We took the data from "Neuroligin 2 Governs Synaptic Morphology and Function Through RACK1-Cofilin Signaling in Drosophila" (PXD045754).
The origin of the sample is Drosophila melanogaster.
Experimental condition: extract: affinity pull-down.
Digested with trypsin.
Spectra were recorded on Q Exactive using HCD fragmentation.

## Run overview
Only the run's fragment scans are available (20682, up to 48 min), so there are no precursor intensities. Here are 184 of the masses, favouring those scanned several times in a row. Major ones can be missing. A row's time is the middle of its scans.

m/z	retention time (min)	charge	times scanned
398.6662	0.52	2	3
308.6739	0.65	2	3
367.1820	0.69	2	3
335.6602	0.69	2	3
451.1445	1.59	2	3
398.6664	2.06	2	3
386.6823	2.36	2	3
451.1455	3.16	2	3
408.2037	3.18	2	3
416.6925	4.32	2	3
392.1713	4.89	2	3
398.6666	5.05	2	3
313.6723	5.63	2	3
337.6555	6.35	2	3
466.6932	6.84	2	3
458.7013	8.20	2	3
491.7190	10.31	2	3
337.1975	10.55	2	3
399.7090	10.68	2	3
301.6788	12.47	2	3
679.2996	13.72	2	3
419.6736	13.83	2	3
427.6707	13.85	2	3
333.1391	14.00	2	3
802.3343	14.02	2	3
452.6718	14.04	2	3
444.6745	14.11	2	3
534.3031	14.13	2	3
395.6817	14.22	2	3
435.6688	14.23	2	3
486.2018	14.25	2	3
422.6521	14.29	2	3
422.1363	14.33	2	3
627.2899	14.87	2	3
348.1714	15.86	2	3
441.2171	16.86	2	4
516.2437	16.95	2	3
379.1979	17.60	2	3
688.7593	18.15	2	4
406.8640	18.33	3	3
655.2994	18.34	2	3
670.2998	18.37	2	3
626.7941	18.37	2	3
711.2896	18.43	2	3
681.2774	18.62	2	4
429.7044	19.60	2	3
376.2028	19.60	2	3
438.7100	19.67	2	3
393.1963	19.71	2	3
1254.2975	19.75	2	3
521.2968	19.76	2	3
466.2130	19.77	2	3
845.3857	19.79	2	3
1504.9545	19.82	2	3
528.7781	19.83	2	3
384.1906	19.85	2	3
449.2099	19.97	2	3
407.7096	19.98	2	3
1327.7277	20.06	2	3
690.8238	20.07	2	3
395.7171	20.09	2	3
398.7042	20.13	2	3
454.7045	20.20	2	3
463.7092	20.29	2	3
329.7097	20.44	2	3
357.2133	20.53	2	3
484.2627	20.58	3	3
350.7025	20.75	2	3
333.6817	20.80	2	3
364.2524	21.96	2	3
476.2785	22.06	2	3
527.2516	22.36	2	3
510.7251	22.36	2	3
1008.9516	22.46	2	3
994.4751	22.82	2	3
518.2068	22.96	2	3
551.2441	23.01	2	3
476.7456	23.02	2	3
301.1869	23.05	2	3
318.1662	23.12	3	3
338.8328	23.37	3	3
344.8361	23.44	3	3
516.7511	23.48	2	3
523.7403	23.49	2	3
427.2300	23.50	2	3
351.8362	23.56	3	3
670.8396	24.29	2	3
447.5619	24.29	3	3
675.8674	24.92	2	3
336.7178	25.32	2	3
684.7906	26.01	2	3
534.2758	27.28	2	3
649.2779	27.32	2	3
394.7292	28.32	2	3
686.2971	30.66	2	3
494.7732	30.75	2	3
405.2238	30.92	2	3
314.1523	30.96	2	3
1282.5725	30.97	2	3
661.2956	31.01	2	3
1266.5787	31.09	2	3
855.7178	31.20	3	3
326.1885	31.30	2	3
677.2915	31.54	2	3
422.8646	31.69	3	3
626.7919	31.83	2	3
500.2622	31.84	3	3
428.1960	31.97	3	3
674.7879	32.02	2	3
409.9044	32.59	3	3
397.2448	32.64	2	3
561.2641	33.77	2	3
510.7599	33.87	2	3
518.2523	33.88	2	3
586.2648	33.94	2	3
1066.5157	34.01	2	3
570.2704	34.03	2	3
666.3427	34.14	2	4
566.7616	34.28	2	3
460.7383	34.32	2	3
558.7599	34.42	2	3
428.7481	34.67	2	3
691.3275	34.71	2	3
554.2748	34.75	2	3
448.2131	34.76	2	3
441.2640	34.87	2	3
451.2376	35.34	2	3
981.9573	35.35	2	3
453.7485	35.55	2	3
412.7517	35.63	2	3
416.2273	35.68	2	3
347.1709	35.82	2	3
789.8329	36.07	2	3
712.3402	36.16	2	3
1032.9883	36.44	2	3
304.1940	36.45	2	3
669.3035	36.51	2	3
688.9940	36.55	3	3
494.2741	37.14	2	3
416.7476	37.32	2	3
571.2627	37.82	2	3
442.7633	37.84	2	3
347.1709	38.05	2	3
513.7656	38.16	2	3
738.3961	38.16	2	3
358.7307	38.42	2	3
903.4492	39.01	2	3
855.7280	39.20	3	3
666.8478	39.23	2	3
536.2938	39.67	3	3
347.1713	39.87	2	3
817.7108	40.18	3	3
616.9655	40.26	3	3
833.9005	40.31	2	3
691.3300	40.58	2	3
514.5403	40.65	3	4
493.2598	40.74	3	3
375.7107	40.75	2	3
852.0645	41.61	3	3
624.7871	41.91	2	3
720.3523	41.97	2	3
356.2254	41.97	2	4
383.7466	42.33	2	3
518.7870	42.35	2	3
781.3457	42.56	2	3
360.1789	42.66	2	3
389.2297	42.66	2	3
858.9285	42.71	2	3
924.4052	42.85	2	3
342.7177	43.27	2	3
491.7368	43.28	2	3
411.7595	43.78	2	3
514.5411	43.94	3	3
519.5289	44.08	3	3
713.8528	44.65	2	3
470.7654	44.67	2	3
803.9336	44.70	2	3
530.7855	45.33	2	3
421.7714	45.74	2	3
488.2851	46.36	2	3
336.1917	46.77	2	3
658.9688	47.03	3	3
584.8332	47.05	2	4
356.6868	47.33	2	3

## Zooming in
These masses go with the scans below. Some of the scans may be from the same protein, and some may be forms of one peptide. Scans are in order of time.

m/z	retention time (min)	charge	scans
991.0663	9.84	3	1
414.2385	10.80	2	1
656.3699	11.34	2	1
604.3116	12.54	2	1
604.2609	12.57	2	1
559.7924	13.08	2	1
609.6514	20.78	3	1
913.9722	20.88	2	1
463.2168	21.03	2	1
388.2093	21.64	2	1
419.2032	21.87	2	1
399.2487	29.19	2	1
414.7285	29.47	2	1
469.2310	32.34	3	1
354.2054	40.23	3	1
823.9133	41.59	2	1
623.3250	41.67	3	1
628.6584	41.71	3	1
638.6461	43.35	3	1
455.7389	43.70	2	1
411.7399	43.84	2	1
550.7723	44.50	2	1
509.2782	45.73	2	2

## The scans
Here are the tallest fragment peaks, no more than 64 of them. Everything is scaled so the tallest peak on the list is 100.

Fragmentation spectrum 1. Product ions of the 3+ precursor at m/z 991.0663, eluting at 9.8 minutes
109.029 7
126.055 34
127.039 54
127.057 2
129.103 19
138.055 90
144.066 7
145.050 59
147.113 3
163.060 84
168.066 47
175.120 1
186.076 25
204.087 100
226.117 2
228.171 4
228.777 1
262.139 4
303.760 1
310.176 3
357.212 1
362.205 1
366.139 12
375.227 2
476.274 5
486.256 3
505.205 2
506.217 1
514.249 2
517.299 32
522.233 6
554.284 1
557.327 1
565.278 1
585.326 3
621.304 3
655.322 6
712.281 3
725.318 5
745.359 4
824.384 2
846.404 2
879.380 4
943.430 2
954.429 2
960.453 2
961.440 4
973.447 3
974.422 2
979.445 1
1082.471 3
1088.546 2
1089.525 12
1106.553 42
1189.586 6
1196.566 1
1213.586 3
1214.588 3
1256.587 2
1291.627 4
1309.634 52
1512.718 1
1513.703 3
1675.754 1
Hits:
  VKEEVC(cam)TN(HexNAc2Hex9)K	strong, 90%
Protein: RE12410p (Dmel\CG10911, Q7JW48)
Peak assignments: y1-H2O at 129.103, HexNAc fragment at 138.055, HexNAc fragment at 144.066, y1 at 147.113, HexNAc-2H2O at 168.066, HexNAc-H2O at 186.076, HexNAc at 204.087, b2 at 228.171, b3 at 357.212, y3 at 362.205, HexHexNAc at 366.139, b4 at 486.256, y4-NH3 at 505.205, y4 at 522.233, a5 at 557.327, b5 at 585.326, y5 at 621.304, Y1(2+) at 655.322, b6 at 745.359, b7 at 846.404, y7 at 879.380, b8-NH3 at 943.430, b8 at 960.453, Y0 at 1106.553, Y1 at 1309.634, Y2 at 1512.718

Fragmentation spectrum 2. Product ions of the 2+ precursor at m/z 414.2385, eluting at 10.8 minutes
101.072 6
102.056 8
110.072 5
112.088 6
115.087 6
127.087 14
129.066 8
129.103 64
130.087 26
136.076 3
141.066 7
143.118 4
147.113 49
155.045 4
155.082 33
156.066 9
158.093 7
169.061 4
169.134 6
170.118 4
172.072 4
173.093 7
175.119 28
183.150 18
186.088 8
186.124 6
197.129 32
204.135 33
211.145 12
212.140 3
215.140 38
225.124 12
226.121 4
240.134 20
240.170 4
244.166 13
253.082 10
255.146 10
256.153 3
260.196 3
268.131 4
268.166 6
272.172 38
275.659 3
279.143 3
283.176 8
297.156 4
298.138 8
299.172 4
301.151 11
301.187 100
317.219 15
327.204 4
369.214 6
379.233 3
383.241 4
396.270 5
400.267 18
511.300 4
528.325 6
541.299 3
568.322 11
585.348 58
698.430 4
Hits:
  ELGQKPR	very strong, 99%
Protein: long-chain-fatty-acid--CoA ligase (Acsl, A0A0B4KFE4)
Peak assignments: imm(Q) at 101.072, a1 at 102.056, imm(R-NH3) at 112.088, y1-NH3 at 158.093, y1 at 175.119, a2 at 215.140, b2-H2O at 225.124, y2-NH3 at 255.146, y4-NH3(2+) at 256.153, y2 at 272.172, int(LGQ) at 299.172, y3-NH3 at 383.241, y3 at 400.267, y4-NH3 at 511.300, y4 at 528.325, y5-NH3 at 568.322, y5 at 585.348, y6 at 698.430

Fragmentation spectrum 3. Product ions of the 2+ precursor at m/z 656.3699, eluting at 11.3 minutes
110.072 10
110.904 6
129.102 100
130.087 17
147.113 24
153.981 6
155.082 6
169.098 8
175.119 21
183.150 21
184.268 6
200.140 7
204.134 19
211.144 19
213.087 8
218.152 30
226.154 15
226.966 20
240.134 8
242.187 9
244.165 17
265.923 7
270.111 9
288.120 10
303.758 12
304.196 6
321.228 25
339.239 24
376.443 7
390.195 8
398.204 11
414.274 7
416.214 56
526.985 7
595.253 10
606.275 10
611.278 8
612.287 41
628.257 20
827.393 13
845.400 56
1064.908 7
Hits:
  KPLKPAASEGDAK	very strong, 99%
Protein: 26S proteasome non-ATPase regulatory subunit 2 (Rpn1, Q9VW54)
Peak assignments: y1-H2O at 129.102, y1-NH3 at 130.087, y1 at 147.113, y2-H2O at 200.140, y2 at 218.152, b2 at 226.154, int(PAA) at 240.134, int(ASE) at 288.120, b3-H2O at 321.228, b3 at 339.239, y4 at 390.195, y6 at 606.275, y9-H2O at 827.393, y9 at 845.400

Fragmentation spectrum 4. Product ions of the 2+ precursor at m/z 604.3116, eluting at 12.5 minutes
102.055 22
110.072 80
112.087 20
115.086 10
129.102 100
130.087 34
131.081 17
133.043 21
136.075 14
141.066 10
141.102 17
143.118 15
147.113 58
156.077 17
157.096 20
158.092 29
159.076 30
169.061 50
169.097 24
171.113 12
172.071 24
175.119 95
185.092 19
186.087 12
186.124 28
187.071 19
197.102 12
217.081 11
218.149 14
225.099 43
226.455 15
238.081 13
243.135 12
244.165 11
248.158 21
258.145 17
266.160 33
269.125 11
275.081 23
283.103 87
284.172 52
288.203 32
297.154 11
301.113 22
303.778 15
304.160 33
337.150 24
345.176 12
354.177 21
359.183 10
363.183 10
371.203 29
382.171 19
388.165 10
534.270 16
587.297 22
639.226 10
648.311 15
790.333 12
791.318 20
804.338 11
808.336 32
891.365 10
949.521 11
Hits: no peptide assigned
Several fragments fit a peptide of similar m/z: EGNVC(cam)NYSHK [z=2] - y1 at 147.113, b2 at 187.071, y2 at 284.172, b3 at 301.113, y3 at 371.203, y4 at 534.270, y5 at 648.311, y6 at 808.336

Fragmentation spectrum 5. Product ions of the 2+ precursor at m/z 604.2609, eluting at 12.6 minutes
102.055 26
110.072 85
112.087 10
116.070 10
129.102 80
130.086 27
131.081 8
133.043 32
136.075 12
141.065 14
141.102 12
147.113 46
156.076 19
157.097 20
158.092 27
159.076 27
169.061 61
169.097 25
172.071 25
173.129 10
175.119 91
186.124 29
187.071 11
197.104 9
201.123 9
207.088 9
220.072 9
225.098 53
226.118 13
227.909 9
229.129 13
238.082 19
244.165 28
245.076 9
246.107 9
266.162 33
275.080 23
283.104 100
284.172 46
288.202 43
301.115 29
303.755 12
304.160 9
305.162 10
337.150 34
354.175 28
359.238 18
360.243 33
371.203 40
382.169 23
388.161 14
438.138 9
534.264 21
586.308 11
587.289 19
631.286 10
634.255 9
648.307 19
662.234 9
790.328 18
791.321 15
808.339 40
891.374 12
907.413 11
Hits:
  EGNVC(cam)NYSHK	very strong, 99%
Protein: HDC11307 (HDC11307, Q6IKV9)
Peak assignments: a1 at 102.055, imm(H) at 110.072, y1-H2O at 129.102, y1-NH3 at 130.086, imm(C(cam)) at 133.043, imm(Y) at 136.075, y1 at 147.113, a2 at 159.076, b2-H2O at 169.061, int(GN) at 172.071, b2 at 187.071, int(SH-CO) at 197.104, int(SH-H2O) at 207.088, int(SH) at 225.098, y2-H2O at 266.162, int(C(cam)N) at 275.080, b3-H2O at 283.104, y2 at 284.172, b3 at 301.115, y3-NH3 at 354.175, y3 at 371.203, b4-H2O at 382.169, int(YSH) at 388.161, y4 at 534.264, y5-NH3 at 631.286, y5 at 648.307, y6-H2O at 790.328, y6-NH3 at 791.321, y6 at 808.339, y7 at 907.413

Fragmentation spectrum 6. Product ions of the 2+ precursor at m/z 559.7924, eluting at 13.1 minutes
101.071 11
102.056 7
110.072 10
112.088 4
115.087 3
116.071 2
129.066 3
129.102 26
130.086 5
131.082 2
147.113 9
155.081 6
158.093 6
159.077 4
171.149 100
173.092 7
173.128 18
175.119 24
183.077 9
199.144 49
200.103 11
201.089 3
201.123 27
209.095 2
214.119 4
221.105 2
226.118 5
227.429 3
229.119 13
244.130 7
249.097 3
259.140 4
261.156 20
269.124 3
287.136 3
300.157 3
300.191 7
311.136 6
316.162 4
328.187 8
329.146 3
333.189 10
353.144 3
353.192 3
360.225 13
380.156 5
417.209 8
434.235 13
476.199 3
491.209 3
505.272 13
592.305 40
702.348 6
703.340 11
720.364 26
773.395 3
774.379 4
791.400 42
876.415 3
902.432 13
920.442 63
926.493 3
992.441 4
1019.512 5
Hits:
  VVEAQSATGTR	very strong, 99%
Protein: FI07923p (Karybeta3, Q9VN44)
Peak assignments: imm(Q) at 101.071, imm(E) at 102.056, imm(R-NH3) at 112.088, int(SA-CO) at 131.082, int(AT-H2O) at 155.081, y1-NH3 at 158.093, int(SA) at 159.077, a2 at 171.149, int(AT) at 173.092, y1 at 175.119, int(EA-H2O) at 183.077, b2 at 199.144, int(AQ) at 200.103, int(EA) at 201.089, int(VE-CO) at 201.123, int(VE) at 229.119, y2-NH3 at 259.140, int(AQS-H2O) at 269.124, int(AQS) at 287.136, int(VEA) at 300.157, a3 at 300.191, int(EAQ-H2O) at 311.136, y3-NH3 at 316.162, b3 at 328.187, int(EAQ) at 329.146, y3 at 333.189, y4-NH3 at 417.209, y4 at 434.235, y5 at 505.272, y6 at 592.305, y7-H2O at 702.348, y7-NH3 at 703.340, y7 at 720.364, y8-H2O at 773.395, y8-NH3 at 774.379, y8 at 791.400, y9-H2O at 902.432, y9 at 920.442, y10 at 1019.512

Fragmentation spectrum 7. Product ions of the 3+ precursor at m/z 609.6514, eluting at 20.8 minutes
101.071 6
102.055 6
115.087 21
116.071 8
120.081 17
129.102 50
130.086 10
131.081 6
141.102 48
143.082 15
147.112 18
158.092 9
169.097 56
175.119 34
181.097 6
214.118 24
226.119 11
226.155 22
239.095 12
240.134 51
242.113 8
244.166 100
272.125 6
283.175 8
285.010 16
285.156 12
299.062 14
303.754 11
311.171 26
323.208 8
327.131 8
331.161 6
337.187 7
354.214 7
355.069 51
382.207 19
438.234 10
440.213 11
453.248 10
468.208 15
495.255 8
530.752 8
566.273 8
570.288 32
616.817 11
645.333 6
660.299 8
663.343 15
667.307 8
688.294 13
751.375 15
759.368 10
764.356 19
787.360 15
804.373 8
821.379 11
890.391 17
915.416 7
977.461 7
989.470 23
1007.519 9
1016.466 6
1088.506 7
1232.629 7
Hits:
  AAPAAAAAPAGPPKDPNDPK	very strong, 99%
Protein: Troponin I (wupA, P36188)
Peak assignments: a2 at 115.087, y1-H2O at 129.102, y1-NH3 at 130.086, b2 at 143.082, y1 at 147.112, int(AAA) at 214.118, int(PAG) at 226.119, y2-H2O at 226.155, b3 at 240.134, y2 at 244.166, a4 at 283.175, int(AAAA) at 285.156, b4 at 311.171, int(PPK) at 323.208, int(DPN) at 327.131, a5 at 354.214, b5 at 382.207, int(PPKD) at 438.234, b6 at 453.248, y9-H2O(2+) at 495.255, y5 at 570.288, y12(2+) at 616.817, y6-H2O at 667.307, y9 at 1007.519, y12 at 1232.629

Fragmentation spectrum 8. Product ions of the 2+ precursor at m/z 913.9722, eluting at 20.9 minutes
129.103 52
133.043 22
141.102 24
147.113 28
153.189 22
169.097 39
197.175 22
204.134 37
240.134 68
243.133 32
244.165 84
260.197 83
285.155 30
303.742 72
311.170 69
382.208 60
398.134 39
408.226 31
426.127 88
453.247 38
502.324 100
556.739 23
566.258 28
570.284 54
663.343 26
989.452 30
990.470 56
The same neutral mass as scan 7, at another charge and at about the same time. Shared peaks include scan 7's b3, b4, b5, b6, y1, y2 and y5.
Hits:
  AAPAAAAAPAGPPKDPNDPK	strong, 85%
Protein: Troponin I (wupA, P36188)
Peak assignments: y1-H2O at 129.103, y1 at 147.113, b3 at 240.134, y2 at 244.165, int(AAAA) at 285.155, b4 at 311.170, b5 at 382.208, b6 at 453.247, y5 at 570.284, y9-NH3 at 990.470

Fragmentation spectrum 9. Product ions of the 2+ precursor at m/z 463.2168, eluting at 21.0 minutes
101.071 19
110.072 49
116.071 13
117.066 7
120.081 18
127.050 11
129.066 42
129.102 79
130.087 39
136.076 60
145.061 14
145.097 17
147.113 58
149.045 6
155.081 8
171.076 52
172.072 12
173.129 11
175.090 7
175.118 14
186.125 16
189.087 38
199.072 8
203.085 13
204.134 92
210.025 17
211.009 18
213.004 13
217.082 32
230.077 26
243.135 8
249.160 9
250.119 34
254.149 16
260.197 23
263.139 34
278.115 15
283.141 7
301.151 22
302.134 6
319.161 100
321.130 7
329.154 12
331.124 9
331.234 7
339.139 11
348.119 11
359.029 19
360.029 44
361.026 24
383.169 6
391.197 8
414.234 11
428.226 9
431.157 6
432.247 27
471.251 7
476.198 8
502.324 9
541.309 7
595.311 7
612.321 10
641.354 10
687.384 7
Hits:
  TDNYLN(deam)GK	very strong, 99%
Protein: AMP deaminase (AMPdeam, X2JEY5)
Peak assignments: y1-H2O at 129.102, y1-NH3 at 130.087, imm(Y) at 136.076, y1 at 147.113, y2-H2O at 186.125, a2 at 189.087, b2-H2O at 199.072, y2 at 204.134, b2 at 217.082, y3-H2O at 301.151, y3-NH3 at 302.134, y3 at 319.161, b3 at 331.124, int(NYL) at 391.197, y4-H2O at 414.234, y4 at 432.247, y5 at 595.311

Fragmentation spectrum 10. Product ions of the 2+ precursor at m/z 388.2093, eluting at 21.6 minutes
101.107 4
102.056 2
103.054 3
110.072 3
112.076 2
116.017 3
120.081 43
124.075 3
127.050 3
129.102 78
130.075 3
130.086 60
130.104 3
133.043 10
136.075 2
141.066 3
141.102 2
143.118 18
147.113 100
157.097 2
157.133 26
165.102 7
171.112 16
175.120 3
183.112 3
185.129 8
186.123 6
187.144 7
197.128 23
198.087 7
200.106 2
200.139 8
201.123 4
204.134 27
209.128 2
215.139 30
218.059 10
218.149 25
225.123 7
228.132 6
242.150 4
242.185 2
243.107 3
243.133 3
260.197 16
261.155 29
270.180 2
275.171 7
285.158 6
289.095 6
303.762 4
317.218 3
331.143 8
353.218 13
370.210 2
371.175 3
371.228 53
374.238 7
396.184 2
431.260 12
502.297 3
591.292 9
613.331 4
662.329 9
Hits:
  LAC(cam)GLGGK	very strong, 99%
Protein: FI07923p (Karybeta3, Q9VN44)
Peak assignments: imm(K) at 101.107, y1-H2O at 129.102, y1-NH3 at 130.086, y1-H2O M+1 at 130.104, imm(C(cam)) at 133.043, y1 at 147.113, a2 at 157.133, b2 at 185.129, y2-H2O at 186.123, y2 at 204.134, int(GLG) at 228.132, y3 at 261.155, int(GLGG) at 285.158, int(AC(cam)G) at 289.095, int(C(cam)GL) at 331.143, y4 at 374.238, y5 at 431.260, y6 at 591.292, y7 at 662.329

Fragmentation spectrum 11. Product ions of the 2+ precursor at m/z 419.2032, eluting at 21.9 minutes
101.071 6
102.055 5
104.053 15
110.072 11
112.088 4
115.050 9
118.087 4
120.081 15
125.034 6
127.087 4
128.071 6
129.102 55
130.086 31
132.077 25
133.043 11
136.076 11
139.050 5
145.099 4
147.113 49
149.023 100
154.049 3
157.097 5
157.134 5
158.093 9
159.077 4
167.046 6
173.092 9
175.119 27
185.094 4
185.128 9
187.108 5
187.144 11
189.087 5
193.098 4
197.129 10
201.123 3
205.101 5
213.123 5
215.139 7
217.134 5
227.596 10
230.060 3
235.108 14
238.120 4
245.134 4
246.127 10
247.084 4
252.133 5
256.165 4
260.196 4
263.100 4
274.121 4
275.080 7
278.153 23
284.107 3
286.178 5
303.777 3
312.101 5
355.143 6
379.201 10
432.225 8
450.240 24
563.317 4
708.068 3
Hits:
  NC(cam)IATMK	very strong, 99%
Protein: long-chain-fatty-acid--CoA ligase (Acsl, A0A0B4KFE4)
Peak assignments: imm(M) at 104.053, y1-H2O at 129.102, y1-NH3 at 130.086, imm(C(cam)) at 133.043, y1 at 147.113, a2 at 247.084, b2 at 275.080, y2 at 278.153, int(IAT) at 286.178, y3 at 379.201, y4-H2O at 432.225, y4 at 450.240, y5 at 563.317

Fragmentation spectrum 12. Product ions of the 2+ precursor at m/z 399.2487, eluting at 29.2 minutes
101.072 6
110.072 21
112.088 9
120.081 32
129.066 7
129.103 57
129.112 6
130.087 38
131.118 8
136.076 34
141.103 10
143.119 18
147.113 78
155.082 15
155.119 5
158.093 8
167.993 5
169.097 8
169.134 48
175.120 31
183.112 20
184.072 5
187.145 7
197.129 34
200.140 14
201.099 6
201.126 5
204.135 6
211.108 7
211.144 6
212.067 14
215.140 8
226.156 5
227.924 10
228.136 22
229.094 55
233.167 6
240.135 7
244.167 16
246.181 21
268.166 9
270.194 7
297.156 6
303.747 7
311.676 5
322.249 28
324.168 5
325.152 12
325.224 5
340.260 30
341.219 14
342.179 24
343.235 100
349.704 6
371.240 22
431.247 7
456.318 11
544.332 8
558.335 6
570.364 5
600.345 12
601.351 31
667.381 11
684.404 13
Hits:
  INNLPVK	very strong, 99%
Protein: AMP deaminase (AMPdeam, X2JEY5)
Peak assignments: y1-H2O at 129.103, y1-NH3 at 130.087, y1 at 147.113, a2 at 200.140, b2-NH3 at 211.108, b2 at 228.136, y2 at 246.181, b3-H2O at 324.168, b3-NH3 at 325.152, y3-H2O at 325.224, b3 at 342.179, y3 at 343.235, y4 at 456.318, y5 at 570.364, y6-NH3 at 667.381, y6 at 684.404

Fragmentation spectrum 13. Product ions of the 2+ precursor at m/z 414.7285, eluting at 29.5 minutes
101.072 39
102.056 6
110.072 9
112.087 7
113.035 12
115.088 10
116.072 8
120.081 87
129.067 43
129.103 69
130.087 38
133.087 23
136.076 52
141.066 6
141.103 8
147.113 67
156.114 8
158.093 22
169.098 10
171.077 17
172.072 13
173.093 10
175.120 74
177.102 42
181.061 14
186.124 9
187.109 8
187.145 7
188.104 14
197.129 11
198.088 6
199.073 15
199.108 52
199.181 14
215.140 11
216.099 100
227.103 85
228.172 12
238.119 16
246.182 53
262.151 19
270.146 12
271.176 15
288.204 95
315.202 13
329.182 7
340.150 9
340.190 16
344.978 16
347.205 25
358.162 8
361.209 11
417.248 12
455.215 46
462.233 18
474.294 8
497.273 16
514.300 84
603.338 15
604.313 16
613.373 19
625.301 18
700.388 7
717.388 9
Hits:
  TNVPEIR	strong, 85%
Protein: AMP deaminase (AMPdeam, X2JEY5)
Peak assignments: imm(E) at 102.056, imm(R-NH3) at 112.087, y1-NH3 at 158.093, y1 at 175.120, a2 at 188.104, b2-H2O at 198.088, b2-NH3 at 199.073, b2 at 216.099, y2-NH3 at 271.176, y2 at 288.204, int(PEI) at 340.190, y3 at 417.248, y4-NH3 at 497.273, y4 at 514.300, y5 at 613.373

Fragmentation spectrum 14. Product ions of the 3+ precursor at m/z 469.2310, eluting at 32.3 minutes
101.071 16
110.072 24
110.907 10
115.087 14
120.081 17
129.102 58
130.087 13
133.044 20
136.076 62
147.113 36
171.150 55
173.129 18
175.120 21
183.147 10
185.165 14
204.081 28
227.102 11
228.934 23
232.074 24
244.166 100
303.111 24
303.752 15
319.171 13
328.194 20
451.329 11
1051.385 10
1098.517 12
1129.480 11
Hits: unknown

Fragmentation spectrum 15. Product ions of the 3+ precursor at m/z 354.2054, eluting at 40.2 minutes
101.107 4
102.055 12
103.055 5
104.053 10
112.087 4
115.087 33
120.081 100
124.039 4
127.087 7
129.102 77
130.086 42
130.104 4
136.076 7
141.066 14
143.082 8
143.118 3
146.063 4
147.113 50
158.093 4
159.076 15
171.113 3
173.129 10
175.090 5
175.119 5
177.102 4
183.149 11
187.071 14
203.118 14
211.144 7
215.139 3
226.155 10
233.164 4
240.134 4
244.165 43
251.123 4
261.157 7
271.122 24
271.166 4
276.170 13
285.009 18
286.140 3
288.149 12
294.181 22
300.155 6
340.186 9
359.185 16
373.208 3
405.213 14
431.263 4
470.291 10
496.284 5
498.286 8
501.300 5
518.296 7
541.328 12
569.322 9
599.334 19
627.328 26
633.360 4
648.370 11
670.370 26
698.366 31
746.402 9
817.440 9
Hits:
  IGEIFKEPK	very strong, 99%
Protein: 26S proteasome non-ATPase regulatory subunit 2 (Rpn1, Q9VW54)
Peak assignments: imm(K) at 101.107, imm(E) at 102.055, imm(F) at 120.081, y1-H2O at 129.102, y1-NH3 at 130.086, y1-H2O M+1 at 130.104, a2 at 143.118, y1 at 147.113, b2 at 171.113, y2-H2O at 226.155, y2 at 244.165, b3 at 300.155, y3 at 373.208, int(FKE) at 405.213, y4 at 501.300, int(EIFK) at 518.296, y5 at 648.370, b7 at 817.440

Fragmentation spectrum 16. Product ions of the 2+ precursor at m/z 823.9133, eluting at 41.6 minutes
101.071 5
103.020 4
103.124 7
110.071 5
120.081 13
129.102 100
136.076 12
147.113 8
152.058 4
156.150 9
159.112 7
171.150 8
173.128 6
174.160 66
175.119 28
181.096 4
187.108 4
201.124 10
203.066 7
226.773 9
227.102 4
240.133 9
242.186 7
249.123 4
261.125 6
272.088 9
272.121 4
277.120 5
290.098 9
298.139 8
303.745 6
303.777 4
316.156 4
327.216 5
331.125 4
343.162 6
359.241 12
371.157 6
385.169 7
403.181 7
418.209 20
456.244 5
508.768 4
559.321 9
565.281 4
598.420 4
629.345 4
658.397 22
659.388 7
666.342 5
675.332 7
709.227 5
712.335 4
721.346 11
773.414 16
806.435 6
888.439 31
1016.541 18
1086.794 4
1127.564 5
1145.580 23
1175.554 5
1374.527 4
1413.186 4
Hits:
  LSDSVEKDDVAEALR	very strong, 99%
Protein: DNA replication licensing factor Mcm7 (Mcm7, Q9XYU0)
Peak assignments: a2 at 173.128, y1 at 175.119, b2 at 201.124, int(SDS-H2O) at 272.088, int(SDS) at 290.098, b3-H2O at 298.139, b3 at 316.156, y3 at 359.241, b4-H2O at 385.169, b4 at 403.181, y9(2+) at 508.768, y5 at 559.321, y6 at 658.397, y12(2+) at 666.342, y7 at 773.414, y8 at 888.439, y9 at 1016.541, y10-H2O at 1127.564, y10 at 1145.580

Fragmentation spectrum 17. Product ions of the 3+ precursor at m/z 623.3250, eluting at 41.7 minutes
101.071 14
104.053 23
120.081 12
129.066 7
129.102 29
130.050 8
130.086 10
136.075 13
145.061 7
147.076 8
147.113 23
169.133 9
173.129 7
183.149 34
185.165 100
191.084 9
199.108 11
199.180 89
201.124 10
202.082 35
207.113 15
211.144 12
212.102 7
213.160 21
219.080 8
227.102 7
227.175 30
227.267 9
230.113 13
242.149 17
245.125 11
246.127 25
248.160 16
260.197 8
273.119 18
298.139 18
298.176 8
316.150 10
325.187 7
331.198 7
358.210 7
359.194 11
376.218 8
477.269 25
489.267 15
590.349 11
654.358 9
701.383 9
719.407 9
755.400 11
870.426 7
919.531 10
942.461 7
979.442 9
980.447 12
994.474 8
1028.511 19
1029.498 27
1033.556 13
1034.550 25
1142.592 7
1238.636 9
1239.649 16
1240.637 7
Hits:
  IIMSGGAPLSADTHEQIK	very strong, 99%
Protein: long-chain-fatty-acid--CoA ligase (Acsl, A0A0B4KFE4)
Peak assignments: imm(Q) at 101.071, imm(M) at 104.053, y1-H2O at 129.102, y1-NH3 at 130.086, y1 at 147.113, a2 at 199.180, int(SGG) at 202.082, b2 at 227.175, y2 at 260.197, int(SGGA) at 273.119, int(PLS) at 298.176, y5 at 654.358, y6 at 755.400, y7 at 870.426, y9 at 1028.511, y11 at 1238.636

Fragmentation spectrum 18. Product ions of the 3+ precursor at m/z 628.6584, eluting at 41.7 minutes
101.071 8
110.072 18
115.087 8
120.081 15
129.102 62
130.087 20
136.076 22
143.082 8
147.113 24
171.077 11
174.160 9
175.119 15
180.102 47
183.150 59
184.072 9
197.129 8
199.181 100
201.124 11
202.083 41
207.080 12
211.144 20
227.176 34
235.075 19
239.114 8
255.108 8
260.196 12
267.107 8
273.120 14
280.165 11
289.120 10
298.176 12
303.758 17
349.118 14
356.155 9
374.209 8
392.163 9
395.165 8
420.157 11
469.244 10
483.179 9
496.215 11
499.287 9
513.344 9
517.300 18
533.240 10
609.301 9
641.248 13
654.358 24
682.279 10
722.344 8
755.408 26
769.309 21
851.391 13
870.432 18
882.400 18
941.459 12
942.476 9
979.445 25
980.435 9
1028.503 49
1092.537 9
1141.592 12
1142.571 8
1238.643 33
Against scan 17, the neutral mass is about 16.00 Da heavier. Recurring here: that scan's b2, y1, y2, y5, y6, y7, y9 and y11.
Hits:
  IIM(ox)SGGAPLSADTHEQIK	very strong, 99%
Protein: long-chain-fatty-acid--CoA ligase (Acsl, A0A0B4KFE4)
Peak assignments: imm(Q) at 101.071, imm(H) at 110.072, y1-H2O at 129.102, y1-NH3 at 130.087, y1 at 147.113, int(SGG-H2O) at 184.072, a2 at 199.181, int(SGG) at 202.083, b2 at 227.176, y2 at 260.196, int(SGGA) at 273.120, int(PLS-H2O) at 280.165, int(PLS) at 298.176, int(M(ox)SGG) at 349.118, b3 at 374.209, int(HEQ) at 395.165, int(THEQ) at 496.215, y4-H2O at 499.287, y4 at 517.300, y5 at 654.358, y6 at 755.408, y7 at 870.432, y8 at 941.459, precursor(2+) at 942.476, y9 at 1028.503, y10 at 1141.592, y11 at 1238.643

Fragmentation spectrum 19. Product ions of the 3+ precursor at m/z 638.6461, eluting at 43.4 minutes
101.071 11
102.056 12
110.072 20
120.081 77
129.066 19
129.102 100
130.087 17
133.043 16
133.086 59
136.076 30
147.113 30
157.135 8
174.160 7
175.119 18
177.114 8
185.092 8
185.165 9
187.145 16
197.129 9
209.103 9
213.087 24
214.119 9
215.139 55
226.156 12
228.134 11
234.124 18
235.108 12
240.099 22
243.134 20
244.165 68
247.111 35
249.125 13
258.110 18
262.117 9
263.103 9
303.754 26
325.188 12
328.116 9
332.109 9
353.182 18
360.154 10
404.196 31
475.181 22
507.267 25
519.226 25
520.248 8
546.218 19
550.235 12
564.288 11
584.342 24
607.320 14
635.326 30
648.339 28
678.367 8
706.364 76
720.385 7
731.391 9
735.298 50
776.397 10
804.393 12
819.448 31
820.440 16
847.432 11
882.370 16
Hits:
  VQAHAGAALVNFSEDC(cam)PK	very strong, 99%
Protein: FI07923p (Karybeta3, Q9VN44)
Peak assignments: imm(Q) at 101.071, imm(E) at 102.056, imm(H) at 110.072, imm(F) at 120.081, y1-H2O at 129.102, y1-NH3 at 130.087, imm(C(cam)) at 133.043, y1 at 147.113, y2-H2O at 226.156, b2 at 228.134, y2 at 244.165, int(SED) at 332.109, y3 at 404.196, b5 at 507.267, y4 at 519.226, b6 at 564.288, b7 at 635.326, a8 at 678.367, b8 at 706.364, y6 at 735.298, b9 at 819.448, y7 at 882.370

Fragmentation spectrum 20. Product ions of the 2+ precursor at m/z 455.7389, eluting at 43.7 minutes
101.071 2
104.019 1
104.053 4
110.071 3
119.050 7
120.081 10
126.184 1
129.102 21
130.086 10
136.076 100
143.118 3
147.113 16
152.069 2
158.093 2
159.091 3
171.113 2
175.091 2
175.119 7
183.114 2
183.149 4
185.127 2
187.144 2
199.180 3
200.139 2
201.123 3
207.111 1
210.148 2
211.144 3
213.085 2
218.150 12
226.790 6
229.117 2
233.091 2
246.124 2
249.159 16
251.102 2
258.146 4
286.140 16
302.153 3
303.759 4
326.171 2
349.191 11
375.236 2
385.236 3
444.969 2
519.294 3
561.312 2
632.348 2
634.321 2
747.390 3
Hits:
  YLDGIMAK	moderate, 80%
Protein: FI07923p (Karybeta3, Q9VN44), if the peptide is right
Peak assignments: imm(M) at 104.053, y1-H2O at 129.102, y1-NH3 at 130.086, imm(Y) at 136.076, int(GI-CO) at 143.118, y1 at 147.113, int(GI) at 171.113, y2-H2O at 200.139, y2-NH3 at 201.123, y2 at 218.150, int(LD) at 229.117, a2 at 249.159, int(LDG) at 286.140, int(GIM) at 302.153, y3 at 349.191, y5 at 519.294, y6 at 634.321

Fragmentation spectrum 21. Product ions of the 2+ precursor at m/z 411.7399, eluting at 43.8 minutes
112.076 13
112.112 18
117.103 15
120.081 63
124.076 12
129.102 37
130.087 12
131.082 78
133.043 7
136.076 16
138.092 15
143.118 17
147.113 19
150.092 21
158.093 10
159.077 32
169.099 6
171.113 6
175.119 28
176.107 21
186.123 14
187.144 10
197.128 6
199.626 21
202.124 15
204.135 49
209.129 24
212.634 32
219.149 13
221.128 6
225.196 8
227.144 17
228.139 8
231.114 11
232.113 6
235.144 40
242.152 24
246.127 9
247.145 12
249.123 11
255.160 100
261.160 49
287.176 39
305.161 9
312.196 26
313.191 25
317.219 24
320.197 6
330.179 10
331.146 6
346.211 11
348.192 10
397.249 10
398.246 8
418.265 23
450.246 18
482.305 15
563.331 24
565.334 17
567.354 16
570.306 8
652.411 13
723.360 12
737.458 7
Hits:
  SAVFTLGK	very strong, 99%
Protein: RE48687p (Dmel\CG13284, Q8IGQ3)
Peak assignments: imm(F) at 120.081, y1-H2O at 129.102, y1-NH3 at 130.087, a2 at 131.082, y1 at 147.113, b2 at 159.077, y2-H2O at 186.123, y2 at 204.135, y3 at 317.219, int(VFT-H2O) at 330.179, int(VFT) at 348.192, y4 at 418.265, y5 at 565.334

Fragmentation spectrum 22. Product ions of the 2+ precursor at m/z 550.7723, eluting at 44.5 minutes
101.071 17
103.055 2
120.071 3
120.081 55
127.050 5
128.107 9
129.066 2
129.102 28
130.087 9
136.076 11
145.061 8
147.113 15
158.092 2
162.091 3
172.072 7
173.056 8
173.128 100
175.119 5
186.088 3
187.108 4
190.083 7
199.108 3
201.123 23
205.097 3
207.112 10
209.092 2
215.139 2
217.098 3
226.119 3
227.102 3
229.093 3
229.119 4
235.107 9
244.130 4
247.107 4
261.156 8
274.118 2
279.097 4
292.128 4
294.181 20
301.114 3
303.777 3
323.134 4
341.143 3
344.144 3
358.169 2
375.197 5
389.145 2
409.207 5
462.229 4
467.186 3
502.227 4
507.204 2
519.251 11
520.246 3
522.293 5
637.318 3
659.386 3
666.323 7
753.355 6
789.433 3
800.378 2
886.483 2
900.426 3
Hits:
  TVFSFGSNNK	very strong, 99%
Protein: 26S proteasome non-ATPase regulatory subunit 2 (Rpn1, Q9VW54)
Peak assignments: imm(F) at 120.081, int(GS-H2O) at 127.050, y1-H2O at 129.102, y1-NH3 at 130.087, int(GS) at 145.061, y1 at 147.113, a2 at 173.128, b2 at 201.123, int(FG) at 205.097, int(FS-CO) at 207.112, int(FS-H2O) at 217.098, int(NN) at 229.093, int(FS) at 235.107, y2-NH3 at 244.130, y2 at 261.156, int(SFG-H2O) at 274.118, int(SFG) at 292.128, y3-NH3 at 358.169, y3 at 375.197, y4 at 462.229, y5-NH3 at 502.227, y5 at 519.251, y6 at 666.323, y7 at 753.355, y8 at 900.426
Likely interfering peptide: DGQYDLDFK [z=2] - b2 at 173.056, y2 at 294.181, b3 at 301.114, y3 at 409.207, y4 at 522.293, y5 at 637.318, y6 at 800.378

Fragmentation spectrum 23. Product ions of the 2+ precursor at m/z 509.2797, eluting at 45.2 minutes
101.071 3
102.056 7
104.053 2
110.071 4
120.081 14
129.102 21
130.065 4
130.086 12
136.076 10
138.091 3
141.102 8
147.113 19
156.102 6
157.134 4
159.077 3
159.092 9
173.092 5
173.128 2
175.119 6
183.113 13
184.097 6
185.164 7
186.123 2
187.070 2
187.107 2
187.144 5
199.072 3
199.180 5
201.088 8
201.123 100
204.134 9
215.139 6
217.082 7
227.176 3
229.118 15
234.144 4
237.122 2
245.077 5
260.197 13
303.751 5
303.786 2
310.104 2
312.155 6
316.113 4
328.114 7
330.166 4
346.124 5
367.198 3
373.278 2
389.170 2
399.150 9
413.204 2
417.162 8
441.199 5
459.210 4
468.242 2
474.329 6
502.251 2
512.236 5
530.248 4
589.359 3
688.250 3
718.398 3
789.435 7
Hits:
  DLAEDTLIK	strong, 90%
Protein: cGMP-dependent protein kinase, isozyme 2 forms cD4/T1/T3A/T3B (for, Q03043)
Peak assignments: imm(E) at 102.056, y1-H2O at 129.102, y1-NH3 at 130.086, y1 at 147.113, a2 at 201.123, b2 at 229.118, y2 at 260.197, int(DTL-H2O) at 312.155, int(AED) at 316.113, int(EDT-H2O) at 328.114, int(DTL) at 330.166, int(EDT) at 346.124, y3 at 373.278, int(AEDT) at 417.162, int(EDTL) at 459.210, y4 at 474.329, y5 at 589.359, y6 at 718.398, y7 at 789.435

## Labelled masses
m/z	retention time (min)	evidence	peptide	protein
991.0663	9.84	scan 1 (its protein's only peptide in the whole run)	VKEEVC(cam)TN(HexNAc2Hex9)K	RE12410p (Q7JW48) (rests on one peptide)
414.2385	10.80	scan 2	ELGQKPR	Acsl
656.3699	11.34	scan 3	KPLKPAASEGDAK	Rpn1
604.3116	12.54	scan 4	unlabelled	-
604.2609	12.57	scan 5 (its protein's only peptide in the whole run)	EGNVC(cam)NYSHK	HDC11307 (Q6IKV9) (rests on one peptide)
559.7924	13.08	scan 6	VVEAQSATGTR	Karybeta3
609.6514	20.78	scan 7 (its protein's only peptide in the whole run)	AAPAAAAAPAGPPKDPNDPK	wupA (rests on one peptide)
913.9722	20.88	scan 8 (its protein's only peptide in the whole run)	AAPAAAAAPAGPPKDPNDPK	wupA (rests on one peptide)
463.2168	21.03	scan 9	TDNYLN(deam)GK	AMPdeam
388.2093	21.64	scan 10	LAC(cam)GLGGK	Karybeta3
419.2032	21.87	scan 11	NC(cam)IATMK	Acsl
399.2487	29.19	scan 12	INNLPVK	AMPdeam
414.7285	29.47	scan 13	TNVPEIR	AMPdeam
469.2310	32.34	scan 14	unlabelled	-
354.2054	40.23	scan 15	IGEIFKEPK	Rpn1
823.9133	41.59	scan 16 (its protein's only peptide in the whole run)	LSDSVEKDDVAEALR	Mcm7 (rests on one peptide)
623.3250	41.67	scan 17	IIMSGGAPLSADTHEQIK	Acsl
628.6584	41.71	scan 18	IIM(ox)SGGAPLSADTHEQIK	Acsl
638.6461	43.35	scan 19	VQAHAGAALVNFSEDC(cam)PK	Karybeta3
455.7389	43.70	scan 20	YLDGIMAK (uncertain)	Karybeta3, if the peptide is right
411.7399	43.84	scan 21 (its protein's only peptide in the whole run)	SAVFTLGK	RE48687p (Q8IGQ3) (rests on one peptide)
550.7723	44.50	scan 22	TVFSFGSNNK	Rpn1
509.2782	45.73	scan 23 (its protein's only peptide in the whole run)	DLAEDTLIK	for (rests on one peptide)

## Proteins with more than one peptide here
- Scans 2, 11, 17 and 18: 3 peptides of long-chain-fatty-acid--CoA ligase (Acsl, A0A0B4KFE4). These scans cover residues 165-171, 313-319 and 456-473 of its 728 residues.
- Scans 3, 15 and 22: 3 peptides of 26S proteasome non-ATPase regulatory subunit 2 (Rpn1, Q9VW54). These scans cover residues 10-22, 274-282 and 499-508 of its 919 residues.
- Scans 6, 10 and 19: 3 peptides of FI07923p (Karybeta3, Q9VN44). These scans cover residues 347-354, 459-476 and 1052-1062 of its 1105 residues. Scan 20 may belong here too.
- Scans 9, 12 and 13: 3 peptides of AMP deaminase (AMPdeam, X2JEY5). These scans cover residues 219-225, 438-445 and 762-768 of its 798 residues.